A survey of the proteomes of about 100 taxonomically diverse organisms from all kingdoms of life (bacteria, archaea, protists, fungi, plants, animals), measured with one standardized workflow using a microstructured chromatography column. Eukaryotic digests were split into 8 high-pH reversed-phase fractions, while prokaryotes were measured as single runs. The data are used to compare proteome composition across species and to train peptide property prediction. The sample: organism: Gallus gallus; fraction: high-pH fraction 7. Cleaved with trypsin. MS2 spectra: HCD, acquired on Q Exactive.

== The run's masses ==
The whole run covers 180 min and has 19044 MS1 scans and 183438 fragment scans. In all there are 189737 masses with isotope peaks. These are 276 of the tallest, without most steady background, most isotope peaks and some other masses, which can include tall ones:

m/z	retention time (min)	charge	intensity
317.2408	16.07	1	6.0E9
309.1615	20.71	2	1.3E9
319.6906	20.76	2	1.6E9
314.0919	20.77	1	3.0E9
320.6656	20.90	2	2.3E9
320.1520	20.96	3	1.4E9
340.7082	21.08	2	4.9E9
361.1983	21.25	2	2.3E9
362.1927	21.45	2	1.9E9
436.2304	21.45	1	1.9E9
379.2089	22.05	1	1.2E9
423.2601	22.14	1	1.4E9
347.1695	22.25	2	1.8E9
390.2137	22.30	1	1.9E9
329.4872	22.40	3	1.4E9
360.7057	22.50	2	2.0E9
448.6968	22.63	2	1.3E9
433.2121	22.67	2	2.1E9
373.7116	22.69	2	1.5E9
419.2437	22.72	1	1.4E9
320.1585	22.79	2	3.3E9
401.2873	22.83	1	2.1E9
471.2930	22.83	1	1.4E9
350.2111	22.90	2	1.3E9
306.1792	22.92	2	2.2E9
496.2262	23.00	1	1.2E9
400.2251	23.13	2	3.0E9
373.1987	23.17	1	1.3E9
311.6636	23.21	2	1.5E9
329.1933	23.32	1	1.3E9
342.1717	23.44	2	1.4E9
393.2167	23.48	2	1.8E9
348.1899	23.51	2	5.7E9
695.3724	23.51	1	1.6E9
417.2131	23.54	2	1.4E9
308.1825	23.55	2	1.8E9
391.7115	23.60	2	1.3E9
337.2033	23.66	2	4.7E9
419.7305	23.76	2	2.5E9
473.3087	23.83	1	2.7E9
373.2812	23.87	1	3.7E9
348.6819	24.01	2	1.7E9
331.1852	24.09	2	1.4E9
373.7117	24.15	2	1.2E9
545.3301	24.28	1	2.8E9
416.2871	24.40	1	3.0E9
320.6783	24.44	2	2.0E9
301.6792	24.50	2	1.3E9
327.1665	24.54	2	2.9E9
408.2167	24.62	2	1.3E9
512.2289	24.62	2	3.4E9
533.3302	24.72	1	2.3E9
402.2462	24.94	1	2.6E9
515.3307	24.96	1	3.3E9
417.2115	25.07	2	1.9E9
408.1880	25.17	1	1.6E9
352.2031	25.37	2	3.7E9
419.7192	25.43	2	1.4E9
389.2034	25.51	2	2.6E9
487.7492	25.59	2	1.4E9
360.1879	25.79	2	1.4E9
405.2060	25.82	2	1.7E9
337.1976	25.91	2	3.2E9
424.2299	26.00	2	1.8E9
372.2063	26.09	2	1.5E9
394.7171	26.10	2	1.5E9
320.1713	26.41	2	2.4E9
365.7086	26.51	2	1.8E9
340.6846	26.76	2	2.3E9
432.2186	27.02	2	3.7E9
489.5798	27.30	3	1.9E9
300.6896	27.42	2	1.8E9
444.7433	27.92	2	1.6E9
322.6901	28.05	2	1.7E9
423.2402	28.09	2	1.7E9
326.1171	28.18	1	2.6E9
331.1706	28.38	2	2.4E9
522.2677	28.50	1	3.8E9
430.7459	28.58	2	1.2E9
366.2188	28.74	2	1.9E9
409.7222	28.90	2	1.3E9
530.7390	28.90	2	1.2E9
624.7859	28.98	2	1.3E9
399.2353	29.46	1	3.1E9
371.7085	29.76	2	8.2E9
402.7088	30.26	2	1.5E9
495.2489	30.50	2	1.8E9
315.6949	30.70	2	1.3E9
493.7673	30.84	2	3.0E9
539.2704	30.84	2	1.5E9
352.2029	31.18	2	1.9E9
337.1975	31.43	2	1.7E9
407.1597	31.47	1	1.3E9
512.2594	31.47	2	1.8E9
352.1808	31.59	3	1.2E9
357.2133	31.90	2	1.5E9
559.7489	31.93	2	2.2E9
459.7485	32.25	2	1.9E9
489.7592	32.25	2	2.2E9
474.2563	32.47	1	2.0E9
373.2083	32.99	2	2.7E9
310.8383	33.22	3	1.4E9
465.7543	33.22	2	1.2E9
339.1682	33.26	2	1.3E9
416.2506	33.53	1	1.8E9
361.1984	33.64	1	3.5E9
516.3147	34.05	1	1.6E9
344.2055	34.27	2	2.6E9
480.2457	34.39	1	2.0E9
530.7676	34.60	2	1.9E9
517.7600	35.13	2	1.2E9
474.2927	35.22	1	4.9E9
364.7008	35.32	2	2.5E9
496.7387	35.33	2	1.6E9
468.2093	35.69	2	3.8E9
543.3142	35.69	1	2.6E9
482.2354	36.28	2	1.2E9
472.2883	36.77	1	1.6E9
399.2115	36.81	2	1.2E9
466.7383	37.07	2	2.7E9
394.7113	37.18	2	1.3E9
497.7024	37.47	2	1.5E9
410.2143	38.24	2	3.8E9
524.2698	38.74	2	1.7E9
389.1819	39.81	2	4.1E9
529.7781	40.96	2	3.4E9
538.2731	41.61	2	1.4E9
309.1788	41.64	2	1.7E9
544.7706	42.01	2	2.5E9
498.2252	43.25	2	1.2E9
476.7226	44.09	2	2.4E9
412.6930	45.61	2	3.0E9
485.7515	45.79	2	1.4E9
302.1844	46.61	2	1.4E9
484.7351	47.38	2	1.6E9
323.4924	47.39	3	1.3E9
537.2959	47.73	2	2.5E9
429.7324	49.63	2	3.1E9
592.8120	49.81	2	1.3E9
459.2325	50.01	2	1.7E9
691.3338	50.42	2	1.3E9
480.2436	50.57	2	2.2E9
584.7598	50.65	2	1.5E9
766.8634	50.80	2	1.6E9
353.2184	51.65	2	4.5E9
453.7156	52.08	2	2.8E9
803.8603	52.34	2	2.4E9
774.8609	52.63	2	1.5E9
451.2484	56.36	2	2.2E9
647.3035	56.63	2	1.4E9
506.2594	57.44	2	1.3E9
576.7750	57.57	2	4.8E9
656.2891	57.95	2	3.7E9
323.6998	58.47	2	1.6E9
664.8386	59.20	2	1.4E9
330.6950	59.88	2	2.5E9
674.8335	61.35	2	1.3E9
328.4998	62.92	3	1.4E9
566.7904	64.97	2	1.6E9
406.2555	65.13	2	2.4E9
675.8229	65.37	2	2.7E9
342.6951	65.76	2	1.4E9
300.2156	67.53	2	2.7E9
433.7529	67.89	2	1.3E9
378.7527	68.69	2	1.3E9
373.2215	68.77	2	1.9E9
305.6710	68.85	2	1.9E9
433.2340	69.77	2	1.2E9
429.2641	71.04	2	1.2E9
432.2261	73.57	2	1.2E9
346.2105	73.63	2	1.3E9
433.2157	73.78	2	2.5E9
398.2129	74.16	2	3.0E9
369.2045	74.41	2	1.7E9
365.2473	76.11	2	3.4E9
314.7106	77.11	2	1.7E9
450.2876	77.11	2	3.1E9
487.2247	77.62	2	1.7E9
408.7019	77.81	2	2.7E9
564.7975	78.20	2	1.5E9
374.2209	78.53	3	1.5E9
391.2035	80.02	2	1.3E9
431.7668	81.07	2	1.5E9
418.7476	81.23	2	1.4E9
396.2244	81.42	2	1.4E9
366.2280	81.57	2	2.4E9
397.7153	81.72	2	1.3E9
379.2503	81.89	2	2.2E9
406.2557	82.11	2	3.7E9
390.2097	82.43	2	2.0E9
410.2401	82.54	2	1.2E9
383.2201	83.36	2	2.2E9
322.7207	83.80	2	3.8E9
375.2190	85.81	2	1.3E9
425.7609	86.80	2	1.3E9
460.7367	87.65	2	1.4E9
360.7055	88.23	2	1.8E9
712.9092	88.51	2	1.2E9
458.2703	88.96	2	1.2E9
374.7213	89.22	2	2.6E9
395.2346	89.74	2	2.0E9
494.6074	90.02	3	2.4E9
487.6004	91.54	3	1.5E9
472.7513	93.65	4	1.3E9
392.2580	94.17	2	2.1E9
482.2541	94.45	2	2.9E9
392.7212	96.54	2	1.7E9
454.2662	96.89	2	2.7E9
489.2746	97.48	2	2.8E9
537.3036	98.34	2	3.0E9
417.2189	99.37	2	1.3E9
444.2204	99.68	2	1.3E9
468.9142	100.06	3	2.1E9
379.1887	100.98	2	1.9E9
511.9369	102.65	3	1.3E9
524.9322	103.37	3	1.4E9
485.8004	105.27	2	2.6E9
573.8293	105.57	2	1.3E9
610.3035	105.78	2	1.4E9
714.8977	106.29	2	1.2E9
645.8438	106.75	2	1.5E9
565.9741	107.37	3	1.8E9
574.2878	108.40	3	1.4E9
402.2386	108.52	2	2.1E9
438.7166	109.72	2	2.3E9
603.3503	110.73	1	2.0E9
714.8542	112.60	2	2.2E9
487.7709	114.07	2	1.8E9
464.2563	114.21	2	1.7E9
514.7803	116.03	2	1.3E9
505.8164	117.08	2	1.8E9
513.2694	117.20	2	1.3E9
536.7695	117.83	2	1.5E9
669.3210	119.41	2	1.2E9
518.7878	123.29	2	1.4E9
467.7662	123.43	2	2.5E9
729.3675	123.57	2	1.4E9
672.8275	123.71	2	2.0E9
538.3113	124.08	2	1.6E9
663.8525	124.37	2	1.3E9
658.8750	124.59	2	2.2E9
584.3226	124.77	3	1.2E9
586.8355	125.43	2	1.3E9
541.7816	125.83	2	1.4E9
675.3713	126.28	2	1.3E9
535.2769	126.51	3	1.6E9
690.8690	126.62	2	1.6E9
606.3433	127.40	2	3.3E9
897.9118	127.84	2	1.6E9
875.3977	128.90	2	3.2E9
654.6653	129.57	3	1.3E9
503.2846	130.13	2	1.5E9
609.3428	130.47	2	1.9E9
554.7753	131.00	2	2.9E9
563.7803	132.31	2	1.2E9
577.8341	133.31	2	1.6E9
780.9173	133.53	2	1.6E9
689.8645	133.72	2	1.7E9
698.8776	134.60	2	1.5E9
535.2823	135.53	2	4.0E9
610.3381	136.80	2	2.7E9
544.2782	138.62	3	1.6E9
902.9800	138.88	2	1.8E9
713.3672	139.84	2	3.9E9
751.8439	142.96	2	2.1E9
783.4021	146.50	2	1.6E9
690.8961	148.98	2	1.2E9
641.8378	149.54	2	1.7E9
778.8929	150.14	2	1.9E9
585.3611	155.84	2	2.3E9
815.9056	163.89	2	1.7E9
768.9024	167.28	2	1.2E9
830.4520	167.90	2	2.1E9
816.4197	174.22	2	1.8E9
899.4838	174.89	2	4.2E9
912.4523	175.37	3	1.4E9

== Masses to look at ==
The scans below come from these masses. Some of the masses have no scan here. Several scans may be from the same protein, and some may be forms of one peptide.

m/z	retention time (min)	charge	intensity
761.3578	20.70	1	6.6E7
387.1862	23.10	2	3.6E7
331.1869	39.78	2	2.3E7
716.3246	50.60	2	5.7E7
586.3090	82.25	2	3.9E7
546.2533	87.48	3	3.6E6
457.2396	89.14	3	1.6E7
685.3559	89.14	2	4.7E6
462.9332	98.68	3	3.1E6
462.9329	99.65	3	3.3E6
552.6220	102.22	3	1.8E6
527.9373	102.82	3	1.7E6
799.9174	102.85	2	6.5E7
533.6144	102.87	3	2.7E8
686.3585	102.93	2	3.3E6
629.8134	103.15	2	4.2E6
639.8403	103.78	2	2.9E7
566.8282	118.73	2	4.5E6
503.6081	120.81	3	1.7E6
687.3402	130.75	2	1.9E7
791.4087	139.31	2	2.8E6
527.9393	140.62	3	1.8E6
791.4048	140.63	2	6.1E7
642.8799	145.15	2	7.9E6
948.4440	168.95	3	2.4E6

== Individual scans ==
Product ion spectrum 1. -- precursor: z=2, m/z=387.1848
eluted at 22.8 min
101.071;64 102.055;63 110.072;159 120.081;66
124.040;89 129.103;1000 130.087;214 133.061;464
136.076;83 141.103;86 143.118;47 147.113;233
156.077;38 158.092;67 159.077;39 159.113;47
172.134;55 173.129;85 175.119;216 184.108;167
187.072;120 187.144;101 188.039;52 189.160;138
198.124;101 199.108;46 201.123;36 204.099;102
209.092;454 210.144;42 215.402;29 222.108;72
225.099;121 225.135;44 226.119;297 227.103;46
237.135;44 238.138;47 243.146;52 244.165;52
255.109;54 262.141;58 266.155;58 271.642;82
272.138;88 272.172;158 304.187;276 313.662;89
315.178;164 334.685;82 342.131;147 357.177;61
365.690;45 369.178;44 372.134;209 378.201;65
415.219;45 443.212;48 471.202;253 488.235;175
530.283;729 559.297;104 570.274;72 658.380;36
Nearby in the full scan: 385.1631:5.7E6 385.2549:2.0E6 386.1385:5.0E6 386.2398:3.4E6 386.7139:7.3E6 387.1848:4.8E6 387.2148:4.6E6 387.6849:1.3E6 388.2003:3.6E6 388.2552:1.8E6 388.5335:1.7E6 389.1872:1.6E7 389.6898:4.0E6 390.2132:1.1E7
Assignment: SHM(ox)VVAN
Estimated confidence: firm
Source protein: Bifunctional glutamate/proline--tRNA ligase (EPRS, A0A3Q2TSP8)
Fragment ions:
110.07: immonium H
133.06: y1
187.07: y2-NH3
204.10: y2
225.10: b2
227.10: b4-H2O^2
372.13: b3
443.21: a4
471.20: b4
570.27: b5

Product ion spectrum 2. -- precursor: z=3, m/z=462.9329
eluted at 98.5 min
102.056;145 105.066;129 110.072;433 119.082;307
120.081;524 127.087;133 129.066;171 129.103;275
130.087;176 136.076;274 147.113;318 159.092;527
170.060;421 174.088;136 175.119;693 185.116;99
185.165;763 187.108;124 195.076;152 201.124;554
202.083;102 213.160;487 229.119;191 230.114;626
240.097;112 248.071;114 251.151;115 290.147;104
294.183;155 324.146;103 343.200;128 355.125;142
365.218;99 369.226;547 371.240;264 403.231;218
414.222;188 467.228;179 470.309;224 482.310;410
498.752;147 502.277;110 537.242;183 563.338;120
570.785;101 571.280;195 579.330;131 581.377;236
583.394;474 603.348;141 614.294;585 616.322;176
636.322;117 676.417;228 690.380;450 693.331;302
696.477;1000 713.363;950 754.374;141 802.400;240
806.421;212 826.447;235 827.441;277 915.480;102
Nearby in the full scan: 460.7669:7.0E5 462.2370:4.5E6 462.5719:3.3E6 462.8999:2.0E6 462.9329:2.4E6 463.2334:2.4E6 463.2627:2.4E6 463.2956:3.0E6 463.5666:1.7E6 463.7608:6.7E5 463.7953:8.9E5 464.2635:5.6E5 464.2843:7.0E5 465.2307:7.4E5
Assignment: IHGDNVGLVLPPR
Estimated confidence: firm
Source protein: Bifunctional glutamate/proline--tRNA ligase (EPRS, A0A3Q2TSP8)
Fragment ions:
110.07: immonium H
175.12: y1
185.12: y3^2
251.15: b2
369.23: y3
482.31: y4
537.24: b5
581.38: y5
693.33: b7
806.42: b8

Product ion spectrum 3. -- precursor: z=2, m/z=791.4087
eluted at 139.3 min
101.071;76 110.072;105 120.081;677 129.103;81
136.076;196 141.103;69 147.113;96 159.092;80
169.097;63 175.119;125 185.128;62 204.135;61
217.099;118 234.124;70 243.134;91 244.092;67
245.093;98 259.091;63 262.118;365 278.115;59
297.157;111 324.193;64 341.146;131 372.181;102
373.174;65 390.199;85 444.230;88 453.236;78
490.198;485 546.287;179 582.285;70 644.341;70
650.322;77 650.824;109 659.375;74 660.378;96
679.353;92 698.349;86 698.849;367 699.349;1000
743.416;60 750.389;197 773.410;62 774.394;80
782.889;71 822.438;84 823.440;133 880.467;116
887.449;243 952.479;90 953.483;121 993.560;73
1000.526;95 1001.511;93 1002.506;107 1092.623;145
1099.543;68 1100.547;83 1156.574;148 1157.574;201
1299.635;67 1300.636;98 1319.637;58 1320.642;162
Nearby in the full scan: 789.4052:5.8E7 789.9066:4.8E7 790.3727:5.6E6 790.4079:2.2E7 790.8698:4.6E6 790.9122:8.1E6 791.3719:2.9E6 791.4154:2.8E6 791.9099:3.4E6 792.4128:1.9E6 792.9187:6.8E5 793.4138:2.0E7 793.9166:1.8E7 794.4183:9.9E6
Assignment: (pyro)-QVLEEIHANLYNR
Estimated confidence: good
Source protein: Bifunctional glutamate/proline--tRNA ligase (EPRS, A0A3Q2TSP8)
Fragment ions:
101.07: immonium Q
110.07: immonium H
136.08: immonium Y
175.12: y1
324.19: b3
444.23: y7^2
453.24: b4
679.35: y5
750.39: y6
782.89: parent-NH3^2
887.45: y7
1000.53: y8
Probably co-isolated: FNYGFEYLGVQDK [z=2] - y1 147.11, b2 262.12, y3 390.20, y5 546.29, y6 659.38, y7 822.44

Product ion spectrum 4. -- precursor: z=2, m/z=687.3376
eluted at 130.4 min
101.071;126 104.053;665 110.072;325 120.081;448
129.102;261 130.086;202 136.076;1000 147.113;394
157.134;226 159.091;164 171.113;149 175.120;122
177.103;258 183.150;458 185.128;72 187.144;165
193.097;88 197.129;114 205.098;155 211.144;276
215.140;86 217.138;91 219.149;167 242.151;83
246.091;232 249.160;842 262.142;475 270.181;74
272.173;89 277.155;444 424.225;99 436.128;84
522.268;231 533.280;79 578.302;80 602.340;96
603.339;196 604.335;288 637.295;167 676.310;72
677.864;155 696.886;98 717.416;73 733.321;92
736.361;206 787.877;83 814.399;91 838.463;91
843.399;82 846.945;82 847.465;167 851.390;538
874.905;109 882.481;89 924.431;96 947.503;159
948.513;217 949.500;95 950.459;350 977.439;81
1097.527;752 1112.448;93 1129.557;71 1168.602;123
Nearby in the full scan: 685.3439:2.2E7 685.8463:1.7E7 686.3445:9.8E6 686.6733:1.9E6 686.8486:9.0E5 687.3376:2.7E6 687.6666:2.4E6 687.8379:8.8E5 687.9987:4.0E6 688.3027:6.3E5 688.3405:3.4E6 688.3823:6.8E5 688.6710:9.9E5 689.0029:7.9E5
Assignment: YIFVDVDSYPR
Estimated confidence: firm
Source protein: Mitochondrial import inner membrane translocase subunit Tim21 (TIMM21, A0A8V0X1C0)
Fragment ions:
120.08: immonium F
136.08: immonium Y
175.12: y1
249.16: a2
272.17: y2
277.16: b2
424.23: b3
522.27: y4
637.30: y5
736.36: y6
851.39: y7
950.46: y8
1097.53: y9

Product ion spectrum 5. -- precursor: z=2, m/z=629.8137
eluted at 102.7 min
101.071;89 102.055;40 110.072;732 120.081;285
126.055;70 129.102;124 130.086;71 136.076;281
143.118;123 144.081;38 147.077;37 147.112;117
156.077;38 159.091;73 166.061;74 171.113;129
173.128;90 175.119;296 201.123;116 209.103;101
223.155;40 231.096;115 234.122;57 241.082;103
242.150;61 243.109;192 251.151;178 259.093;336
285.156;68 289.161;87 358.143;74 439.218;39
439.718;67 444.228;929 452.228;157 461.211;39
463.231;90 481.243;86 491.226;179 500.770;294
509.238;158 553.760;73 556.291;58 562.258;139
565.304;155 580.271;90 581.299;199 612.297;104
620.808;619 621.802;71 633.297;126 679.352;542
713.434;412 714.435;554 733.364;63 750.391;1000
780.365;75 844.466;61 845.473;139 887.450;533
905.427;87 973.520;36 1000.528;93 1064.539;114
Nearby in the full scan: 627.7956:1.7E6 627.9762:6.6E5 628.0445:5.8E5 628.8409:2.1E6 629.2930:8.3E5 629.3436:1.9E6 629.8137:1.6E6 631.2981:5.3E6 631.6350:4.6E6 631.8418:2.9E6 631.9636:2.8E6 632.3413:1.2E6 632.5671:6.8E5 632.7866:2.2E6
Against scan 3, this peptide measures about 323.19 Da lighter. Shared peaks include scan 3's y1, y5, y6, y7, y7^2 and y8.
Assignment: EEIHANLYNR
Estimated confidence: firm
Source protein: Bifunctional glutamate/proline--tRNA ligase (EPRS, A0A3Q2TSP8)
Fragment ions:
102.06: a1
110.07: immonium H
136.08: immonium Y
175.12: y1
209.10: HA internal
223.16: IH-CO internal
231.10: a2
241.08: b2-H2O
251.15: IH internal
259.09: b2
289.16: y2
444.23: y7^2
452.23: y3
481.24: a4
491.23: b4-H2O
500.77: y8^2
509.24: b4
556.29: y9-H2O^2
562.26: b5-H2O
565.30: y4
580.27: b5
620.81: parent-H2O^2
679.35: y5
733.36: y6-NH3
750.39: y6
887.45: y7
1000.53: y8

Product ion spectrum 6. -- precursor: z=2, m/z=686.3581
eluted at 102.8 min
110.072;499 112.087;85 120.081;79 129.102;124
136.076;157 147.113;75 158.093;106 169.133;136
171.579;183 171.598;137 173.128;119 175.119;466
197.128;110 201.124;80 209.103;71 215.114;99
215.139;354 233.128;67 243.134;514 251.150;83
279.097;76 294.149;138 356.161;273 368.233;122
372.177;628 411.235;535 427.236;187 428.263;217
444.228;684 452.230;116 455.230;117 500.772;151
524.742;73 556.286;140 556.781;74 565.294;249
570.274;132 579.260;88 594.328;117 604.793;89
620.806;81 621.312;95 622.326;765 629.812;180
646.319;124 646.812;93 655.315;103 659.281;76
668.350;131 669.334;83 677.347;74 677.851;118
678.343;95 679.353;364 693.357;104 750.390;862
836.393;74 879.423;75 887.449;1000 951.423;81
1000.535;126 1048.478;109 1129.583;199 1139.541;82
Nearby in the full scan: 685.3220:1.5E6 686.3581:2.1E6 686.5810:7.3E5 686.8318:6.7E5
Relative to scan 5, this peptide measures about 113.09 Da heavier. The peaks in common include scan 5's y1, y3, y5, y6, y7, y7^2, y8 and y8^2. Moved by the same mass: scan 5's b2 to 372.18 (b3 here), b4 to 622.33 (b5 here), b5 to 693.36 (b6 here).
Assignment: LEEIHANLYNR
Estimated confidence: good
Source protein: Bifunctional glutamate/proline--tRNA ligase (EPRS, A0A3Q2TSP8)
Fragment ions:
110.07: immonium H
112.09: immonium R-NH3
136.08: immonium Y
158.09: y1-NH3
175.12: y1
209.10: HA internal
215.14: a2
243.13: b2
251.15: IH internal
372.18: b3
444.23: y7^2
452.23: y3
500.77: y8^2
556.29: y9-H2O^2
556.78: y9-NH3^2
565.29: y9^2
594.33: a5
620.81: y10-H2O^2
621.31: y10-H2O^2 iso1
622.33: b5
629.81: y10^2
677.35: parent-H2O^2
677.85: parent-H2O^2 iso1
679.35: y5
693.36: b6
750.39: y6
887.45: y7
1000.54: y8
1129.58: y9

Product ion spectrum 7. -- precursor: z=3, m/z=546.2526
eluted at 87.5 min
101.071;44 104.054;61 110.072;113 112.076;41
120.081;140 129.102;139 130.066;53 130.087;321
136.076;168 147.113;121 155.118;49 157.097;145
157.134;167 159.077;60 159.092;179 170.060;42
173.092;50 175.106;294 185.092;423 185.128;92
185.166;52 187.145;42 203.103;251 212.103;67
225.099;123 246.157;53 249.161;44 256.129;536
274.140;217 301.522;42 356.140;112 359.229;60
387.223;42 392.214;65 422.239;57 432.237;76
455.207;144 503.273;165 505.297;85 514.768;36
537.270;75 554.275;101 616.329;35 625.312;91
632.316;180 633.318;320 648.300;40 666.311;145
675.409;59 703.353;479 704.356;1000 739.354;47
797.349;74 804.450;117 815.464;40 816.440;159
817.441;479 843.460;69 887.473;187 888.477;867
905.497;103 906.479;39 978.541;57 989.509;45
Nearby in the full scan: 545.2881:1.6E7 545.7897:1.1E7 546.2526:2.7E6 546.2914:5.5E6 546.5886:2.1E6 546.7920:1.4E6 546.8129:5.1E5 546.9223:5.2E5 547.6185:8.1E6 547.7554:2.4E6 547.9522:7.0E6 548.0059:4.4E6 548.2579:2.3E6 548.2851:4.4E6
Assignment: SHMVVANTMEDFQK
Estimated confidence: fair
Alternatives: AHM(ox)VVANTMEDFQK - speculative
More than one peptide fits the precursor and some of the fragments.
Source protein: Bifunctional glutamate/proline--tRNA ligase (EPRS, A0A3Q2TSP8), if the peptide is right
Fragment ions, taking the likeliest candidate:
101.07: immonium Q
104.05: immonium M
110.07: immonium H
120.08: immonium F
129.10: y1-H2O
130.09: y1-NH3
147.11: y1
225.10: b2
356.14: b3
422.24: y3
455.21: b4
537.27: y4
554.28: b5
625.31: b6
648.30: y5-H2O
666.31: y5
739.35: b7
797.35: y6

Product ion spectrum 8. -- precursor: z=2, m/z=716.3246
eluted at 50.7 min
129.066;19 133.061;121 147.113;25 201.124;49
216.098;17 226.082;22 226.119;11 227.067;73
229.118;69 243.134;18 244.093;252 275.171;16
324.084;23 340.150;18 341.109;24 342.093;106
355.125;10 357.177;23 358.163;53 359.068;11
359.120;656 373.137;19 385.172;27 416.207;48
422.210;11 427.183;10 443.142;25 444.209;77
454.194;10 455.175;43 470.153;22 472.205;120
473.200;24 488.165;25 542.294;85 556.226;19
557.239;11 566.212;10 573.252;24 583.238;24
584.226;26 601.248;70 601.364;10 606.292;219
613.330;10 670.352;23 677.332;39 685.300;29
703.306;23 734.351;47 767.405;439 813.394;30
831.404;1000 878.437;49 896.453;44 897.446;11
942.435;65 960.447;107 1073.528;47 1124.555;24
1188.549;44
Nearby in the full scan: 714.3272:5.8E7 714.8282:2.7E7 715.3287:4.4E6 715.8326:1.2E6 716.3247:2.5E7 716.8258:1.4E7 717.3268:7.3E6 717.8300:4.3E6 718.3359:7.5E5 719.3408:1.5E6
Assignment: DQDLEPGAPSM(ox)GAK
Estimated confidence: firm
Source protein: Bifunctional glutamate/proline--tRNA ligase (EPRS, A0A3Q2TSP8)
Fragment ions:
129.07: GA internal
147.11: y1
201.12: y2-NH3
216.10: a2
226.08: b2-H2O
226.12: PGA internal
227.07: b2-NH3
229.12: DL internal
243.13: LE internal
244.09: b2
275.17: y3
340.15: DLE-H2O internal
341.11: b3-H2O
342.09: b3-NH3
357.18: QDL internal
358.16: DLE internal
359.12: b3
416.21: y9^2
422.21: y4
444.21: a4
454.19: b4-H2O
455.18: b4-NH3
472.21: b4
542.29: y6-CH4SO
557.24: PGAPSM(ox) internal
573.25: a5
583.24: b5-H2O
584.23: b5-NH3
601.25: b5
606.29: y6
613.33: y7-CH4SO
670.35: y8-CH4SO
677.33: y7
734.35: y8
767.41: y9-CH4SO
813.39: y9-H2O
831.40: y9
896.45: y10-CH4SO
942.44: y10-H2O
960.45: y10
1073.53: y11
1124.56: y12-CH4SO
1188.55: y12

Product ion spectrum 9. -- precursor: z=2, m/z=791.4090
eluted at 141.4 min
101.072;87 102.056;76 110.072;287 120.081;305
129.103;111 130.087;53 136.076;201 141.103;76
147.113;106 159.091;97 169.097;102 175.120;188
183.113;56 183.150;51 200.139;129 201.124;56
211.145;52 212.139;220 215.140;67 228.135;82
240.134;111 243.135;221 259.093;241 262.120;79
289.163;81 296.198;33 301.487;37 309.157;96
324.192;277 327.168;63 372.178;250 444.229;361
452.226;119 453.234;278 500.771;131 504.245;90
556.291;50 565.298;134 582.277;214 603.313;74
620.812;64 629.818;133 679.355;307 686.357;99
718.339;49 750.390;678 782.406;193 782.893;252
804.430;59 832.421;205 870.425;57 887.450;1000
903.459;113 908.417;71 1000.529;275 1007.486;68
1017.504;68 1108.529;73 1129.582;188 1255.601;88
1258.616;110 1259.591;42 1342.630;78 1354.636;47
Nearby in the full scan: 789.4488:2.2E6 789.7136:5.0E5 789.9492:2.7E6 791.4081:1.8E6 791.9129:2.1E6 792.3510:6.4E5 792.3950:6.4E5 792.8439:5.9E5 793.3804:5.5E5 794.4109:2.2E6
Same precursor as scan 3, but 2 min later. Shared peaks include that scan's b3, b4, y1, y5, y6, y7, y7^2 and y8.
Assignment: (pyro)-QVLEEIHANLYNR
Estimated confidence: good
Source protein: Bifunctional glutamate/proline--tRNA ligase (EPRS, A0A3Q2TSP8)
Fragment ions:
101.07: immonium Q
102.06: immonium E
110.07: immonium H
136.08: immonium Y
175.12: y1
183.11: a2
200.14: NL-CO internal
215.14: LE-CO internal
228.14: NL internal
243.14: LE internal
259.09: EE internal
289.16: y2
296.20: a3
324.19: b3
372.18: LEE internal
444.23: y7^2
452.23: y3
453.23: b4
500.77: y8^2
556.29: y9-H2O^2
582.28: b5
620.81: y10-H2O^2
629.82: y10^2
679.36: y5
686.36: y11^2
750.39: y6
782.41: parent-H2O^2
782.89: parent-NH3^2
804.43: a7
832.42: b7
870.43: y7-NH3
887.45: y7
903.46: b8
1000.53: y8
1017.50: b9
1129.58: y9
1258.62: y10

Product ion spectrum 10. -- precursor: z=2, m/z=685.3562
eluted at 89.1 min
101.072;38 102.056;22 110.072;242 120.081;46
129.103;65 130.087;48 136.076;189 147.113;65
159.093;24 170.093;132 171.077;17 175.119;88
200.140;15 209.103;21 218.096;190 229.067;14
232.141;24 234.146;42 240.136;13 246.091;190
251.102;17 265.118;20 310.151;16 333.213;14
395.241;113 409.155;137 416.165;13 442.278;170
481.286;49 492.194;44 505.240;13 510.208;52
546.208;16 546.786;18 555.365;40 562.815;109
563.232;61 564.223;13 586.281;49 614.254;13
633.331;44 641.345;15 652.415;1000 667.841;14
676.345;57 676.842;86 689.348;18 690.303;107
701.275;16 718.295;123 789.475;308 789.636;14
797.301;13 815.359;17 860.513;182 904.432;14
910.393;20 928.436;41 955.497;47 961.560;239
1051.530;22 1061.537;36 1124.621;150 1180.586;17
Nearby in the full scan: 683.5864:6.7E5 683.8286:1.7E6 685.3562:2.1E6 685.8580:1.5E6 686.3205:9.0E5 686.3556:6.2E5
Assignment: NMYTAHPLPIGR
Estimated confidence: firm
Source protein: Protein argonaute-4 (AGO4, Q5ZMW0)
Fragment ions:
110.07: immonium H
136.08: immonium Y
175.12: y1
209.10: AH internal
218.10: a2
229.07: b2-NH3
232.14: y2
246.09: b2
265.12: YT internal
310.15: TAH internal
395.24: y7^2
409.16: b3
442.28: y4
481.29: y9^2
492.19: b4-H2O
510.21: b4
555.37: y5
562.82: y10^2
563.23: b5-H2O
652.42: y6
676.35: parent-H2O^2
676.84: parent-NH3^2
690.30: a6
701.28: b6-NH3
718.30: b6
789.48: y7
815.36: b7
860.51: y8
928.44: b8
961.56: y9
1124.62: y10

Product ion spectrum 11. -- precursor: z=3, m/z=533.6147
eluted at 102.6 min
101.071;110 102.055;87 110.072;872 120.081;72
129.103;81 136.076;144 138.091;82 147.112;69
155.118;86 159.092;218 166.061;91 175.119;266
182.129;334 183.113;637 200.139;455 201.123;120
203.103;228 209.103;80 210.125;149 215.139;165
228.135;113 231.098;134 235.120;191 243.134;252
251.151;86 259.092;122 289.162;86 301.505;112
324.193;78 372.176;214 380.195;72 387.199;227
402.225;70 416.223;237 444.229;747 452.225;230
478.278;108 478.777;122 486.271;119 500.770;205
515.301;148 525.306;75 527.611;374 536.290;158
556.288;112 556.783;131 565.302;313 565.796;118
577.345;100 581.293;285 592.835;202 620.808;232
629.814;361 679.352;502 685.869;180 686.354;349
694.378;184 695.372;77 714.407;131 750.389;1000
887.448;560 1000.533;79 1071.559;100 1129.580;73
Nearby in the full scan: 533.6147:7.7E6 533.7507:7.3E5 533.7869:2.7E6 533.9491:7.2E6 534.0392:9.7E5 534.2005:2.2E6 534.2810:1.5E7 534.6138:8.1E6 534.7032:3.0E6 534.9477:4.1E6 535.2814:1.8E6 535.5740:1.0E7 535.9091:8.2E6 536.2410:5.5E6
Against scan 9, this peptide measures about 17.02 Da heavier. Shared peaks include that scan's y6, y7, y7^2, y8, y8^2, y9, y10^2 and y11^2.
Assignment: QVLEEIHANLYNR
Estimated confidence: firm
Source protein: Bifunctional glutamate/proline--tRNA ligase (EPRS, A0A3Q2TSP8)
Fragment ions:
101.07: a1
102.06: immonium E
110.07: immonium H
136.08: immonium Y
175.12: y1
200.14: a2
209.10: HA internal
210.13: b2-H2O
215.14: LE-CO internal
228.14: b2
231.10: EE-CO internal
243.13: LE internal
251.15: IH internal
259.09: EE internal
289.16: y2
324.19: b3-NH3
372.18: LEE internal
380.20: EIH internal
416.22: b7-H2O^2
444.23: y7^2
452.23: y3
500.77: y8^2
527.61: parent-H2O^3
556.29: y9-H2O^2
556.78: y9-NH3^2
565.80: b10-NH3^2
581.29: b5-H2O
620.81: y10-H2O^2
629.81: y10^2
679.35: y5
686.35: y11^2
694.38: b6-H2O
750.39: y6
887.45: y7
1000.53: y8
1129.58: y9

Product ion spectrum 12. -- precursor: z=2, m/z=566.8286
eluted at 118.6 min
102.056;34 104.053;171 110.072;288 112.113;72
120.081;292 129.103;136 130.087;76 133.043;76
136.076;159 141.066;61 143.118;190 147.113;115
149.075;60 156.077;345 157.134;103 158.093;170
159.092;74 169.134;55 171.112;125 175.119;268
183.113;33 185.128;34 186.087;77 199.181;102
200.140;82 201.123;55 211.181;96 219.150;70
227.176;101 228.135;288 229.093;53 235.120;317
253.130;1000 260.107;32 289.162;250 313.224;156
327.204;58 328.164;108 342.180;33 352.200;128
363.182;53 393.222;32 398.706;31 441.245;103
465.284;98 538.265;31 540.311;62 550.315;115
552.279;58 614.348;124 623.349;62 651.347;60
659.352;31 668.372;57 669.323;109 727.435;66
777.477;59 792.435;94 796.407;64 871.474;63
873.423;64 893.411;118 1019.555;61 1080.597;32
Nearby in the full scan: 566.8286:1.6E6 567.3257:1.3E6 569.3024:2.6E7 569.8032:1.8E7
Assignment: LGGINNVLVPH
Estimated confidence: firm
Source protein: Protein argonaute-4 (AGO4, Q5ZMW0)
Fragment ions:
110.07: immonium H
143.12: a2
156.08: y1
171.11: b2
200.14: a3
228.14: b3
235.12: y2-H2O
253.13: y2
327.20: NVL internal
328.16: NNV internal
342.18: INN internal
352.20: y3
441.25: INNV internal
465.28: y4
552.28: b6-NH3
651.35: b7-NH3
668.37: b7
792.44: y7
1019.56: y10

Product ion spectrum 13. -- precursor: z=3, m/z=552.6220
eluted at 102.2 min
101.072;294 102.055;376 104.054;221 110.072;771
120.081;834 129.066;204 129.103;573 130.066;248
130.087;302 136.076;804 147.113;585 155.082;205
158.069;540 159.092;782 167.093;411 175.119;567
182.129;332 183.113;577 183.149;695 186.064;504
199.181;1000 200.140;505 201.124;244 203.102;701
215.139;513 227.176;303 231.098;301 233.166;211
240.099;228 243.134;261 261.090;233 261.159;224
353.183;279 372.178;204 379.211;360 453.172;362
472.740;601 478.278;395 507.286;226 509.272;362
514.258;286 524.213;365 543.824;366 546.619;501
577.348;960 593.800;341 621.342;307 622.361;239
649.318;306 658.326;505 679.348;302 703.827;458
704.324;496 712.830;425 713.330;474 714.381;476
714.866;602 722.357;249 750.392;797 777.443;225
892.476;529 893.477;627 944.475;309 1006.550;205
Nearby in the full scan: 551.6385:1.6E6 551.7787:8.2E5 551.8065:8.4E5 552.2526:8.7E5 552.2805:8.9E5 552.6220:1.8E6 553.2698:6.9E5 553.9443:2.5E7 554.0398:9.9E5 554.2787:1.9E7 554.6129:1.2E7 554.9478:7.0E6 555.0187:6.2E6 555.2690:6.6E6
Against scan 11, the neutral mass is about 57.02 Da heavier. Recurring here: that scan's y1, y5 and y6. Shifted by that mass, divided by the ion's charge: that scan's y7 to 944.48, y7^2 to 472.74, y10^2 to 658.33, y11^2 to 714.87.
Assignment: QVLEEIH(cam)ANLYNR
Estimated confidence: good
Source protein: Bifunctional glutamate/proline--tRNA ligase (EPRS, A0A3Q2TSP8)
Fragment ions:
101.07: a1
102.06: immonium E
110.07: immonium H
136.08: immonium Y
175.12: y1
200.14: a2
372.18: LEE internal
379.21: IH(cam)A internal
472.74: y7^2
546.62: parent-H2O^3
593.80: y9^2
649.32: y10-H2O^2
658.33: y10^2
679.35: y5
714.87: y11^2
750.39: y6
944.48: y7

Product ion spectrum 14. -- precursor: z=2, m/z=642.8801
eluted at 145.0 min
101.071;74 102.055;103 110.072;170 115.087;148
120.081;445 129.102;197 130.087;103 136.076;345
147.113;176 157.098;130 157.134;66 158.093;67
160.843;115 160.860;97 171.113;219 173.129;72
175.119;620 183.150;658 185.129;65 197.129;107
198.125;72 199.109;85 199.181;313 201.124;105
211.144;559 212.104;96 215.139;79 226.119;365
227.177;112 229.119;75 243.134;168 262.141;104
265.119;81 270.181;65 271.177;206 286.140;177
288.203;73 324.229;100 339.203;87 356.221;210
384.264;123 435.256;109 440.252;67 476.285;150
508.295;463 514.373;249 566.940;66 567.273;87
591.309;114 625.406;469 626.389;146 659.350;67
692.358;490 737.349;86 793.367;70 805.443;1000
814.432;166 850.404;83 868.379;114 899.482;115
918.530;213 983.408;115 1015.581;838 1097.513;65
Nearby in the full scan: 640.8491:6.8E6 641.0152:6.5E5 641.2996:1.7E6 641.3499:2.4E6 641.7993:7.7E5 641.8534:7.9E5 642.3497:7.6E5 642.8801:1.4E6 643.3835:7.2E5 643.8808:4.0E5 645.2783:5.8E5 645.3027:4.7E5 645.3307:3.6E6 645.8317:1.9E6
Assignment: LGVPIITDSTLR
Estimated confidence: firm
Source protein: Syntaxin-binding protein 1 (STXBP1, Q6R748)
Fragment ions:
158.09: y1-NH3
171.11: b2
175.12: y1
270.18: b3
271.18: y2-NH3
288.20: y2
324.23: PII internal
476.29: y4
508.30: y9^2
591.31: y5
692.36: y6
805.44: y7
918.53: y8
1015.58: y9

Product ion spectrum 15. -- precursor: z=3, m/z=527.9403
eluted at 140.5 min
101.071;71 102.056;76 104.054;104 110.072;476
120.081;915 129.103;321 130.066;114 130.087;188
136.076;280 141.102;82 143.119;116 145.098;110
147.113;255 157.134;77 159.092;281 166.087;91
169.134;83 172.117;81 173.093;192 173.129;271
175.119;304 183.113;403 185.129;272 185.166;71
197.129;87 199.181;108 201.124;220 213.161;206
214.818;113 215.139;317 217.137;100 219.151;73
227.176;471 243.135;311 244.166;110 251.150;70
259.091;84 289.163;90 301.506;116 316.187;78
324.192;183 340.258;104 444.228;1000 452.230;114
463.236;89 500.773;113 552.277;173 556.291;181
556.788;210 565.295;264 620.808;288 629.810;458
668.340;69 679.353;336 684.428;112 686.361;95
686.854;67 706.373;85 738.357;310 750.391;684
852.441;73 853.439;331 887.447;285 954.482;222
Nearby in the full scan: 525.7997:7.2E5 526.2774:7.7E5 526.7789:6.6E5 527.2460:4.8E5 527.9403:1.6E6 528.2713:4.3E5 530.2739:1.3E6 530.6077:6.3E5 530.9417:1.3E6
The same neutral mass as scan 3, at another charge. Recurring here: scan 3's b3, y1, y5, y6, y7 and y7^2.
Assignment: (pyro)-QVLEEIHANLYNR
Estimated confidence: firm
Source protein: Bifunctional glutamate/proline--tRNA ligase (EPRS, A0A3Q2TSP8)
Fragment ions:
101.07: immonium Q
102.06: immonium E
110.07: immonium H
136.08: immonium Y
175.12: y1
183.11: a2
185.17: VL-CO internal
213.16: VL internal
215.14: LE-CO internal
243.14: LE internal
251.15: IH internal
259.09: EE internal
289.16: y2
324.19: b3
444.23: y7^2
452.23: y3
500.77: y8^2
556.29: y9-H2O^2
556.79: b10-H2O^2
565.30: y9^2
620.81: y10-H2O^2
629.81: y10^2
679.35: y5
686.36: y11^2
750.39: y6
887.45: y7

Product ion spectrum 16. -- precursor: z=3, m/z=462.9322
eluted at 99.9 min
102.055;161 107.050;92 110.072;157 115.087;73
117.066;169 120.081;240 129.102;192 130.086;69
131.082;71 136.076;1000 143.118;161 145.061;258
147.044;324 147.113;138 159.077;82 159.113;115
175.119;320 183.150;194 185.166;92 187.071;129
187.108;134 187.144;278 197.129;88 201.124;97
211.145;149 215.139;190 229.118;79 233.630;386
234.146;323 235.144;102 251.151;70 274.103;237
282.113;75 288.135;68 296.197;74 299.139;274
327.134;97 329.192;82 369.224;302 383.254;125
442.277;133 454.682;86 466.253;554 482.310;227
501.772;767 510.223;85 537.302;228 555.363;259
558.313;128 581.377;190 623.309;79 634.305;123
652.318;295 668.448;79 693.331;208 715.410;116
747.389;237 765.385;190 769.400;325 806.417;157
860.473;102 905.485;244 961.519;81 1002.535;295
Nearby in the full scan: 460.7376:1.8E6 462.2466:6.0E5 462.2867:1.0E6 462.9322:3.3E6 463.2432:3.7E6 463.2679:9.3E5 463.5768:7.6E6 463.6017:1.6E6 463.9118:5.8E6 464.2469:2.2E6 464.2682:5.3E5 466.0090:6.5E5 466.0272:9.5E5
The same precursor as scan 2. The peaks in common include that scan's b2, b7, b8, y1, y3, y4 and y5.
Assignment: IHGDNVGLVLPPR
Estimated confidence: firm
Source protein: Bifunctional glutamate/proline--tRNA ligase (EPRS, A0A3Q2TSP8)
Fragment ions:
110.07: immonium H
175.12: y1
251.15: b2
369.22: y3
482.31: y4
558.31: b11^2
581.38: y5
693.33: b7
806.42: b8
905.49: b9

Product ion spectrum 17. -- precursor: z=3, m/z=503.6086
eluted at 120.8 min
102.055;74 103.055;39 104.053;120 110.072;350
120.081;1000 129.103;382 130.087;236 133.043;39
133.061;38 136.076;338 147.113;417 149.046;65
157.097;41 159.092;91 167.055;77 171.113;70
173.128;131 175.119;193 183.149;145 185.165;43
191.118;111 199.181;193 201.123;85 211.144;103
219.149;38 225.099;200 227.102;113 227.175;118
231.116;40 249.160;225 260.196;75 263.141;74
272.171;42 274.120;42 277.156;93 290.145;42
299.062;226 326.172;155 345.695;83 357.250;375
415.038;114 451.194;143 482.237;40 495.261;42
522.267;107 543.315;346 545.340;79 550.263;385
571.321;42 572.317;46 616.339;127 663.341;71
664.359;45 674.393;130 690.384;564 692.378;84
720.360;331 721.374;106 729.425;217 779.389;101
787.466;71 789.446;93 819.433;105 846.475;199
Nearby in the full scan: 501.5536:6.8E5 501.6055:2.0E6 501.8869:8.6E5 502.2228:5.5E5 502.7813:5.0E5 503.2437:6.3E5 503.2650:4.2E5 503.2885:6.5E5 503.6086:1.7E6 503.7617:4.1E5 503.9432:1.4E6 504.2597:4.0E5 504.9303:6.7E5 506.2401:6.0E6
Assignment: SHPEVIGVFGEPIK
Estimated confidence: firm
Source protein: Mitochondrial import inner membrane translocase subunit Tim21 (TIMM21, A0A8V0X1C0)
Fragment ions:
102.06: immonium E
110.07: immonium H
120.08: immonium F
129.10: y1-H2O
130.09: y1-NH3
147.11: y1
157.10: GV internal
171.11: IG internal
183.15: PI-CO internal
211.14: PI internal
225.10: b2
227.10: PE internal
260.20: y2
326.17: PEV internal
345.70: y6^2
357.25: y3
451.19: b4
522.27: a5
543.32: y5
550.26: b5
663.34: b6
690.38: y6
789.45: y7
819.43: b8
846.48: y8

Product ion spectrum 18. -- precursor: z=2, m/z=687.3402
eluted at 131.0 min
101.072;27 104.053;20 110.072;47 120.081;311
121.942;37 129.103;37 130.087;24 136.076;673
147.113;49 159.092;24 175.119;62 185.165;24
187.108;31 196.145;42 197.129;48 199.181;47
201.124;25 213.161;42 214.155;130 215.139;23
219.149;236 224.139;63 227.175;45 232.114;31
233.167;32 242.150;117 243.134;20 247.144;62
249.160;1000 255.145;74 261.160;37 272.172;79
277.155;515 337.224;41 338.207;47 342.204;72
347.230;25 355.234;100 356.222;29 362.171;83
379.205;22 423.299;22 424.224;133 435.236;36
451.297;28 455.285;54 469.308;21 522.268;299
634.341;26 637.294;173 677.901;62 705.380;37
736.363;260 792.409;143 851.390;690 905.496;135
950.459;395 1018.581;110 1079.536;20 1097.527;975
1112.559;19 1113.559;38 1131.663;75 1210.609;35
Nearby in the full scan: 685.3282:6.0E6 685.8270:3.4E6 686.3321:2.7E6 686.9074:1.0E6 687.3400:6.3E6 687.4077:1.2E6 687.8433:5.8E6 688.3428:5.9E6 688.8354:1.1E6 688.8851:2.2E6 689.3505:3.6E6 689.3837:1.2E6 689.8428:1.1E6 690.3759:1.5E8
The same precursor as scan 4. The peaks in common include that scan's y1, y2, y4, y5, y6, y7, y8 and y9.
Assignment: YIFVDVDSYPR
Estimated confidence: firm
Source protein: Mitochondrial import inner membrane translocase subunit Tim21 (TIMM21, A0A8V0X1C0)
Fragment ions:
120.08: immonium F
136.08: immonium Y
175.12: y1
219.15: FV-CO internal
233.17: IF-CO internal
247.14: FV internal
249.16: a2
255.15: y2-NH3
261.16: IF internal
272.17: y2
277.16: b2
362.17: FVD internal
424.22: b3
435.24: y3
522.27: y4
637.29: y5
736.36: y6
851.39: y7
950.46: y8
1097.53: y9
1210.61: y10

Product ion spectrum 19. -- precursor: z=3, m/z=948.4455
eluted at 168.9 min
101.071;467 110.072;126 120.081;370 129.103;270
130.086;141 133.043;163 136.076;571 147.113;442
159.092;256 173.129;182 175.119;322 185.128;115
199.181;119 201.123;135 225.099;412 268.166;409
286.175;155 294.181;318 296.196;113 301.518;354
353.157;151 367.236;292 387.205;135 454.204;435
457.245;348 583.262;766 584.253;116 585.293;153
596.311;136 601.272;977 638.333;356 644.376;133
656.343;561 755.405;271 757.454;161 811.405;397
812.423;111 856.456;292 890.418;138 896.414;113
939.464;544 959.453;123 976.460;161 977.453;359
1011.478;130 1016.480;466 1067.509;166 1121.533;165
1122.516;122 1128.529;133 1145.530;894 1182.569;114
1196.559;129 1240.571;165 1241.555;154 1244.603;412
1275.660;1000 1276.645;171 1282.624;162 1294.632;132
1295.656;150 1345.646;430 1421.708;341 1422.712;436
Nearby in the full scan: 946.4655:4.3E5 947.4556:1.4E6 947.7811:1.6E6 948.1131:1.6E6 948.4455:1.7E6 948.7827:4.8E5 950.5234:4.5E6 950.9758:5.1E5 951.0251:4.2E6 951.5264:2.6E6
Assignment: SHQTFPLQLENGQAM(ox)EC(cam)TVAQYFK
Estimated confidence: firm
Source protein: Protein argonaute-4 (AGO4, Q5ZMW0)
Fragment ions:
101.07: immonium Q
110.07: immonium H
120.08: immonium F
129.10: y1-H2O
130.09: y1-NH3
133.04: immonium C(cam)
136.08: immonium Y
147.11: y1
173.13: TV-CO internal
201.12: TV internal
225.10: b2
294.18: y2
353.16: b3
454.20: b4
457.25: y3
583.26: b5-H2O
584.25: b5-NH3
585.29: y4
601.27: b5
656.34: y5
755.41: y6
811.41: b7
856.46: y7
939.46: b8
1016.48: y8
1145.53: y9
1295.66: b11

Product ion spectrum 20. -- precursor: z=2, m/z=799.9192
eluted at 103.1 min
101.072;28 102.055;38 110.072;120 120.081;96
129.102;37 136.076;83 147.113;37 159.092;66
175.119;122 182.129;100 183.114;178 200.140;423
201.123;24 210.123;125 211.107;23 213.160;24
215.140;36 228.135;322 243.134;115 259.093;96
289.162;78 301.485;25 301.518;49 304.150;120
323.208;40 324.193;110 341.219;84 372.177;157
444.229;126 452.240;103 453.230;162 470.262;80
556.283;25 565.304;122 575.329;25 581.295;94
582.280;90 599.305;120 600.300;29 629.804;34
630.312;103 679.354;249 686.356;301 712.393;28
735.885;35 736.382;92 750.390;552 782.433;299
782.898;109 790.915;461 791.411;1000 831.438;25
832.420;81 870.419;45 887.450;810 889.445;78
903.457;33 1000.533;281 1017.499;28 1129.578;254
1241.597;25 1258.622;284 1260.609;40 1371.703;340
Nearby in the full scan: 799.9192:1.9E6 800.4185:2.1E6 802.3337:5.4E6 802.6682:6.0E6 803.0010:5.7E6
Same neutral mass as scan 11, at another charge. Recurring here: that scan's y2, y5, y6, y7, y7^2, y8, y9 and y11^2.
Assignment: QVLEEIHANLYNR
Estimated confidence: firm
Source protein: Bifunctional glutamate/proline--tRNA ligase (EPRS, A0A3Q2TSP8)
Fragment ions:
101.07: a1
102.06: immonium E
110.07: immonium H
136.08: immonium Y
175.12: y1
200.14: a2
210.12: b2-H2O
211.11: b2-NH3
213.16: VL internal
215.14: LE-CO internal
228.14: b2
243.13: LE internal
259.09: EE internal
289.16: y2
323.21: b3-H2O
324.19: b3-NH3
341.22: b3
372.18: LEE internal
444.23: y7^2
470.26: b4
556.28: y9-H2O^2
565.30: y4
581.30: b5-H2O
582.28: b5-NH3
599.31: b5
679.35: y5
686.36: y11^2
712.39: b6
735.89: y12^2
750.39: y6
790.92: parent-H2O^2
791.41: parent-NH3^2
831.44: b7-H2O
832.42: b7-NH3
870.42: y7-NH3
887.45: y7
903.46: b8-NH3
1000.53: y8
1017.50: b9-NH3
1129.58: y9
1241.60: y10-NH3
1258.62: y10
1371.70: y11

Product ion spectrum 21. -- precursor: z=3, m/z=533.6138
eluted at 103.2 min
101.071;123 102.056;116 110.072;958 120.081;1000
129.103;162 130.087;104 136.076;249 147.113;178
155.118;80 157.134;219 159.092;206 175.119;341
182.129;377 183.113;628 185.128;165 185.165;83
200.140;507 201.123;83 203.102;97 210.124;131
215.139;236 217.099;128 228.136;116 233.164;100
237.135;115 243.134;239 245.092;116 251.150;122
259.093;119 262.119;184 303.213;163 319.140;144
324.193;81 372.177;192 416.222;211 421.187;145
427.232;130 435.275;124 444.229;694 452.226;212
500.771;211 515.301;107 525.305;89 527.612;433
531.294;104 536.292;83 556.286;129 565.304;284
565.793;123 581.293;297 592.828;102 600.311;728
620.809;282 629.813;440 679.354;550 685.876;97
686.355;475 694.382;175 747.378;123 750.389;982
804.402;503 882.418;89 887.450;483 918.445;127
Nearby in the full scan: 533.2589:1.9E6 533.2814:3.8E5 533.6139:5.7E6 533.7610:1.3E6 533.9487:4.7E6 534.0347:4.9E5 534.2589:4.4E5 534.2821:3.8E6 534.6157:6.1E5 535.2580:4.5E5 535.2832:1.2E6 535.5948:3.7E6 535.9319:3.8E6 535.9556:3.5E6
The same precursor as scan 11. Recurring here: scan 11's y3, y5, y6, y7, y7^2, y8^2, y10^2 and y11^2.
Assignment: QVLEEIHANLYNR
Estimated confidence: firm
Source protein: Bifunctional glutamate/proline--tRNA ligase (EPRS, A0A3Q2TSP8)
Fragment ions:
101.07: a1
102.06: immonium E
110.07: immonium H
136.08: immonium Y
175.12: y1
200.14: a2
210.12: b2-H2O
215.14: LE-CO internal
228.14: b2
243.13: LE internal
251.15: IH internal
259.09: EE internal
324.19: b3-NH3
372.18: LEE internal
416.22: b7-H2O^2
444.23: y7^2
452.23: y3
500.77: y8^2
527.61: parent-H2O^3
556.29: y9-H2O^2
565.79: b10-NH3^2
581.29: b5-H2O
620.81: y10-H2O^2
629.81: y10^2
679.35: y5
686.36: y11^2
694.38: b6-H2O
750.39: y6
887.45: y7

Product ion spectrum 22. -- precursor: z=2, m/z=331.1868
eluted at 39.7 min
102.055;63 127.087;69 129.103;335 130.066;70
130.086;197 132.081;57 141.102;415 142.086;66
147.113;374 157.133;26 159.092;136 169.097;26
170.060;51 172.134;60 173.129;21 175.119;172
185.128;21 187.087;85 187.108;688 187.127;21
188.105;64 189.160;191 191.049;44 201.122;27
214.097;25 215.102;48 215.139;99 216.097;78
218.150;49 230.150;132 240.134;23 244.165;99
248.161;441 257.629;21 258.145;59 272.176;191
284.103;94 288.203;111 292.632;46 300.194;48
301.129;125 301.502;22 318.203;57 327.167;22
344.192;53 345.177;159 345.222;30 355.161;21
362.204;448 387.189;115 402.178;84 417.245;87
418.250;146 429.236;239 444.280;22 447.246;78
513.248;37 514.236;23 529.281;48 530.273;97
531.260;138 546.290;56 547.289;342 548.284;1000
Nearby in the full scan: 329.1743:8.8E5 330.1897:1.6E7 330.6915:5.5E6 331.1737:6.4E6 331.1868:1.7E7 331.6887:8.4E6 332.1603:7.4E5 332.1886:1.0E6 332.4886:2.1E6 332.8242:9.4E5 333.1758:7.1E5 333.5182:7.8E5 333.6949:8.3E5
Assignment: no peptide assigned

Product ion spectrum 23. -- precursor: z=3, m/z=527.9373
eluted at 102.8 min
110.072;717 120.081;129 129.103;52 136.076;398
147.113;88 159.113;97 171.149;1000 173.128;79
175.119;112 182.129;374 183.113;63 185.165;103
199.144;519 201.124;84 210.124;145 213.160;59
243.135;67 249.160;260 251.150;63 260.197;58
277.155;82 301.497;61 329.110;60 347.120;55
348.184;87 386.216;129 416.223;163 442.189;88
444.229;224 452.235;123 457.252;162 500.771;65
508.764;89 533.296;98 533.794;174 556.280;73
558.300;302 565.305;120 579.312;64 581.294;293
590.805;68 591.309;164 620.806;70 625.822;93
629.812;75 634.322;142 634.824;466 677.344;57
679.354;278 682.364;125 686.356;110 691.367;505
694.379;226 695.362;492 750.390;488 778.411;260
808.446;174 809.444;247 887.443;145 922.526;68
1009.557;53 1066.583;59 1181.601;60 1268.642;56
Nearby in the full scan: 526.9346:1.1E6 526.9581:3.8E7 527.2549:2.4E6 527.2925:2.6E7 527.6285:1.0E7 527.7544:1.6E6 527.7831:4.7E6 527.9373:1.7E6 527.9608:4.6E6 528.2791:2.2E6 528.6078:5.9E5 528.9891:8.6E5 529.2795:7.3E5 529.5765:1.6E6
Same precursor as scan 15, but 38 min earlier. The peaks in common include that scan's y1, y5, y6, y7, y7^2, y8^2, y10^2 and y11^2.
Assignment: (pyro)-QVLEEIHANLYNR
Estimated confidence: firm
Source protein: Bifunctional glutamate/proline--tRNA ligase (EPRS, A0A3Q2TSP8)
Fragment ions:
110.07: immonium H
136.08: immonium Y
175.12: y1
183.11: a2
444.23: y7^2
452.24: b8^2
500.77: y8^2
565.31: y4
620.81: y10-H2O^2
629.81: y10^2
679.35: y5
686.36: y11^2
695.36: b6
750.39: y6
887.44: y7
Probably co-isolated: VVLSDGSLLHTAGPGR [z=3] - b2 199.14, y4 386.22, y5 457.25, y6 558.30, y8 808.45

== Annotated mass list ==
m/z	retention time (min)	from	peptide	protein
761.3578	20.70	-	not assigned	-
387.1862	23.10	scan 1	SHM(ox)VVAN	EPRS
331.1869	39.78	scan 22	not assigned	-
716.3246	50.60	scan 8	DQDLEPGAPSM(ox)GAK	EPRS
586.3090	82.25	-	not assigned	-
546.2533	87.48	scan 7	SHMVVANTMEDFQK (uncertain)	EPRS, if the peptide is right
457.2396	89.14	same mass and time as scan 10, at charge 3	NMYTAHPLPIGR	AGO4
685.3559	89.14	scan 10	NMYTAHPLPIGR	AGO4
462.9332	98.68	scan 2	IHGDNVGLVLPPR	EPRS
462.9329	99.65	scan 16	IHGDNVGLVLPPR	EPRS
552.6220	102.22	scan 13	QVLEEIH(cam)ANLYNR	EPRS
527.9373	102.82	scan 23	(pyro)-QVLEEIHANLYNR	EPRS
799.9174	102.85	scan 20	QVLEEIHANLYNR	EPRS
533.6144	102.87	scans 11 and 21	QVLEEIHANLYNR	EPRS
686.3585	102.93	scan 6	LEEIHANLYNR	EPRS
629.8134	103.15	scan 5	EEIHANLYNR	EPRS
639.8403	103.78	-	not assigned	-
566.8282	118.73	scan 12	LGGINNVLVPH	AGO4
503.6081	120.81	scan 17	SHPEVIGVFGEPIK	TIMM21
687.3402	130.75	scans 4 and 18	YIFVDVDSYPR	TIMM21
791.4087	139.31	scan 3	(pyro)-QVLEEIHANLYNR	EPRS
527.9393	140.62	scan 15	(pyro)-QVLEEIHANLYNR	EPRS
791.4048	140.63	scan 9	(pyro)-QVLEEIHANLYNR	EPRS
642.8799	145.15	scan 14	LGVPIITDSTLR	STXBP1
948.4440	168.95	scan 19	SHQTFPLQLENGQAM(ox)EC(cam)TVAQYFK	AGO4

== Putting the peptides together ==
- Scans 1, 2, 3, 5, 6, 8, 9, 11, 13, 15, 16, 20, 21 and 23: 6 peptides of Bifunctional glutamate/proline--tRNA ligase (EPRS, A0A3Q2TSP8). These scans cover residues 1463-1475, 1580-1592, 1599-1605 and 1641-1654 of its 1689 residues. Scan 7 may belong here too.
- Scans 4, 17 and 18: 2 peptides of Mitochondrial import inner membrane translocase subunit Tim21 (TIMM21, A0A8V0X1C0). These scans cover residues 234-247 and 308-318 of its 327 residues.
- Scans 10, 12 and 19: 3 peptides of Protein argonaute-4 (AGO4, Q5ZMW0). These scans cover residues 22-33, 213-236 and 496-506 of its 794 residues.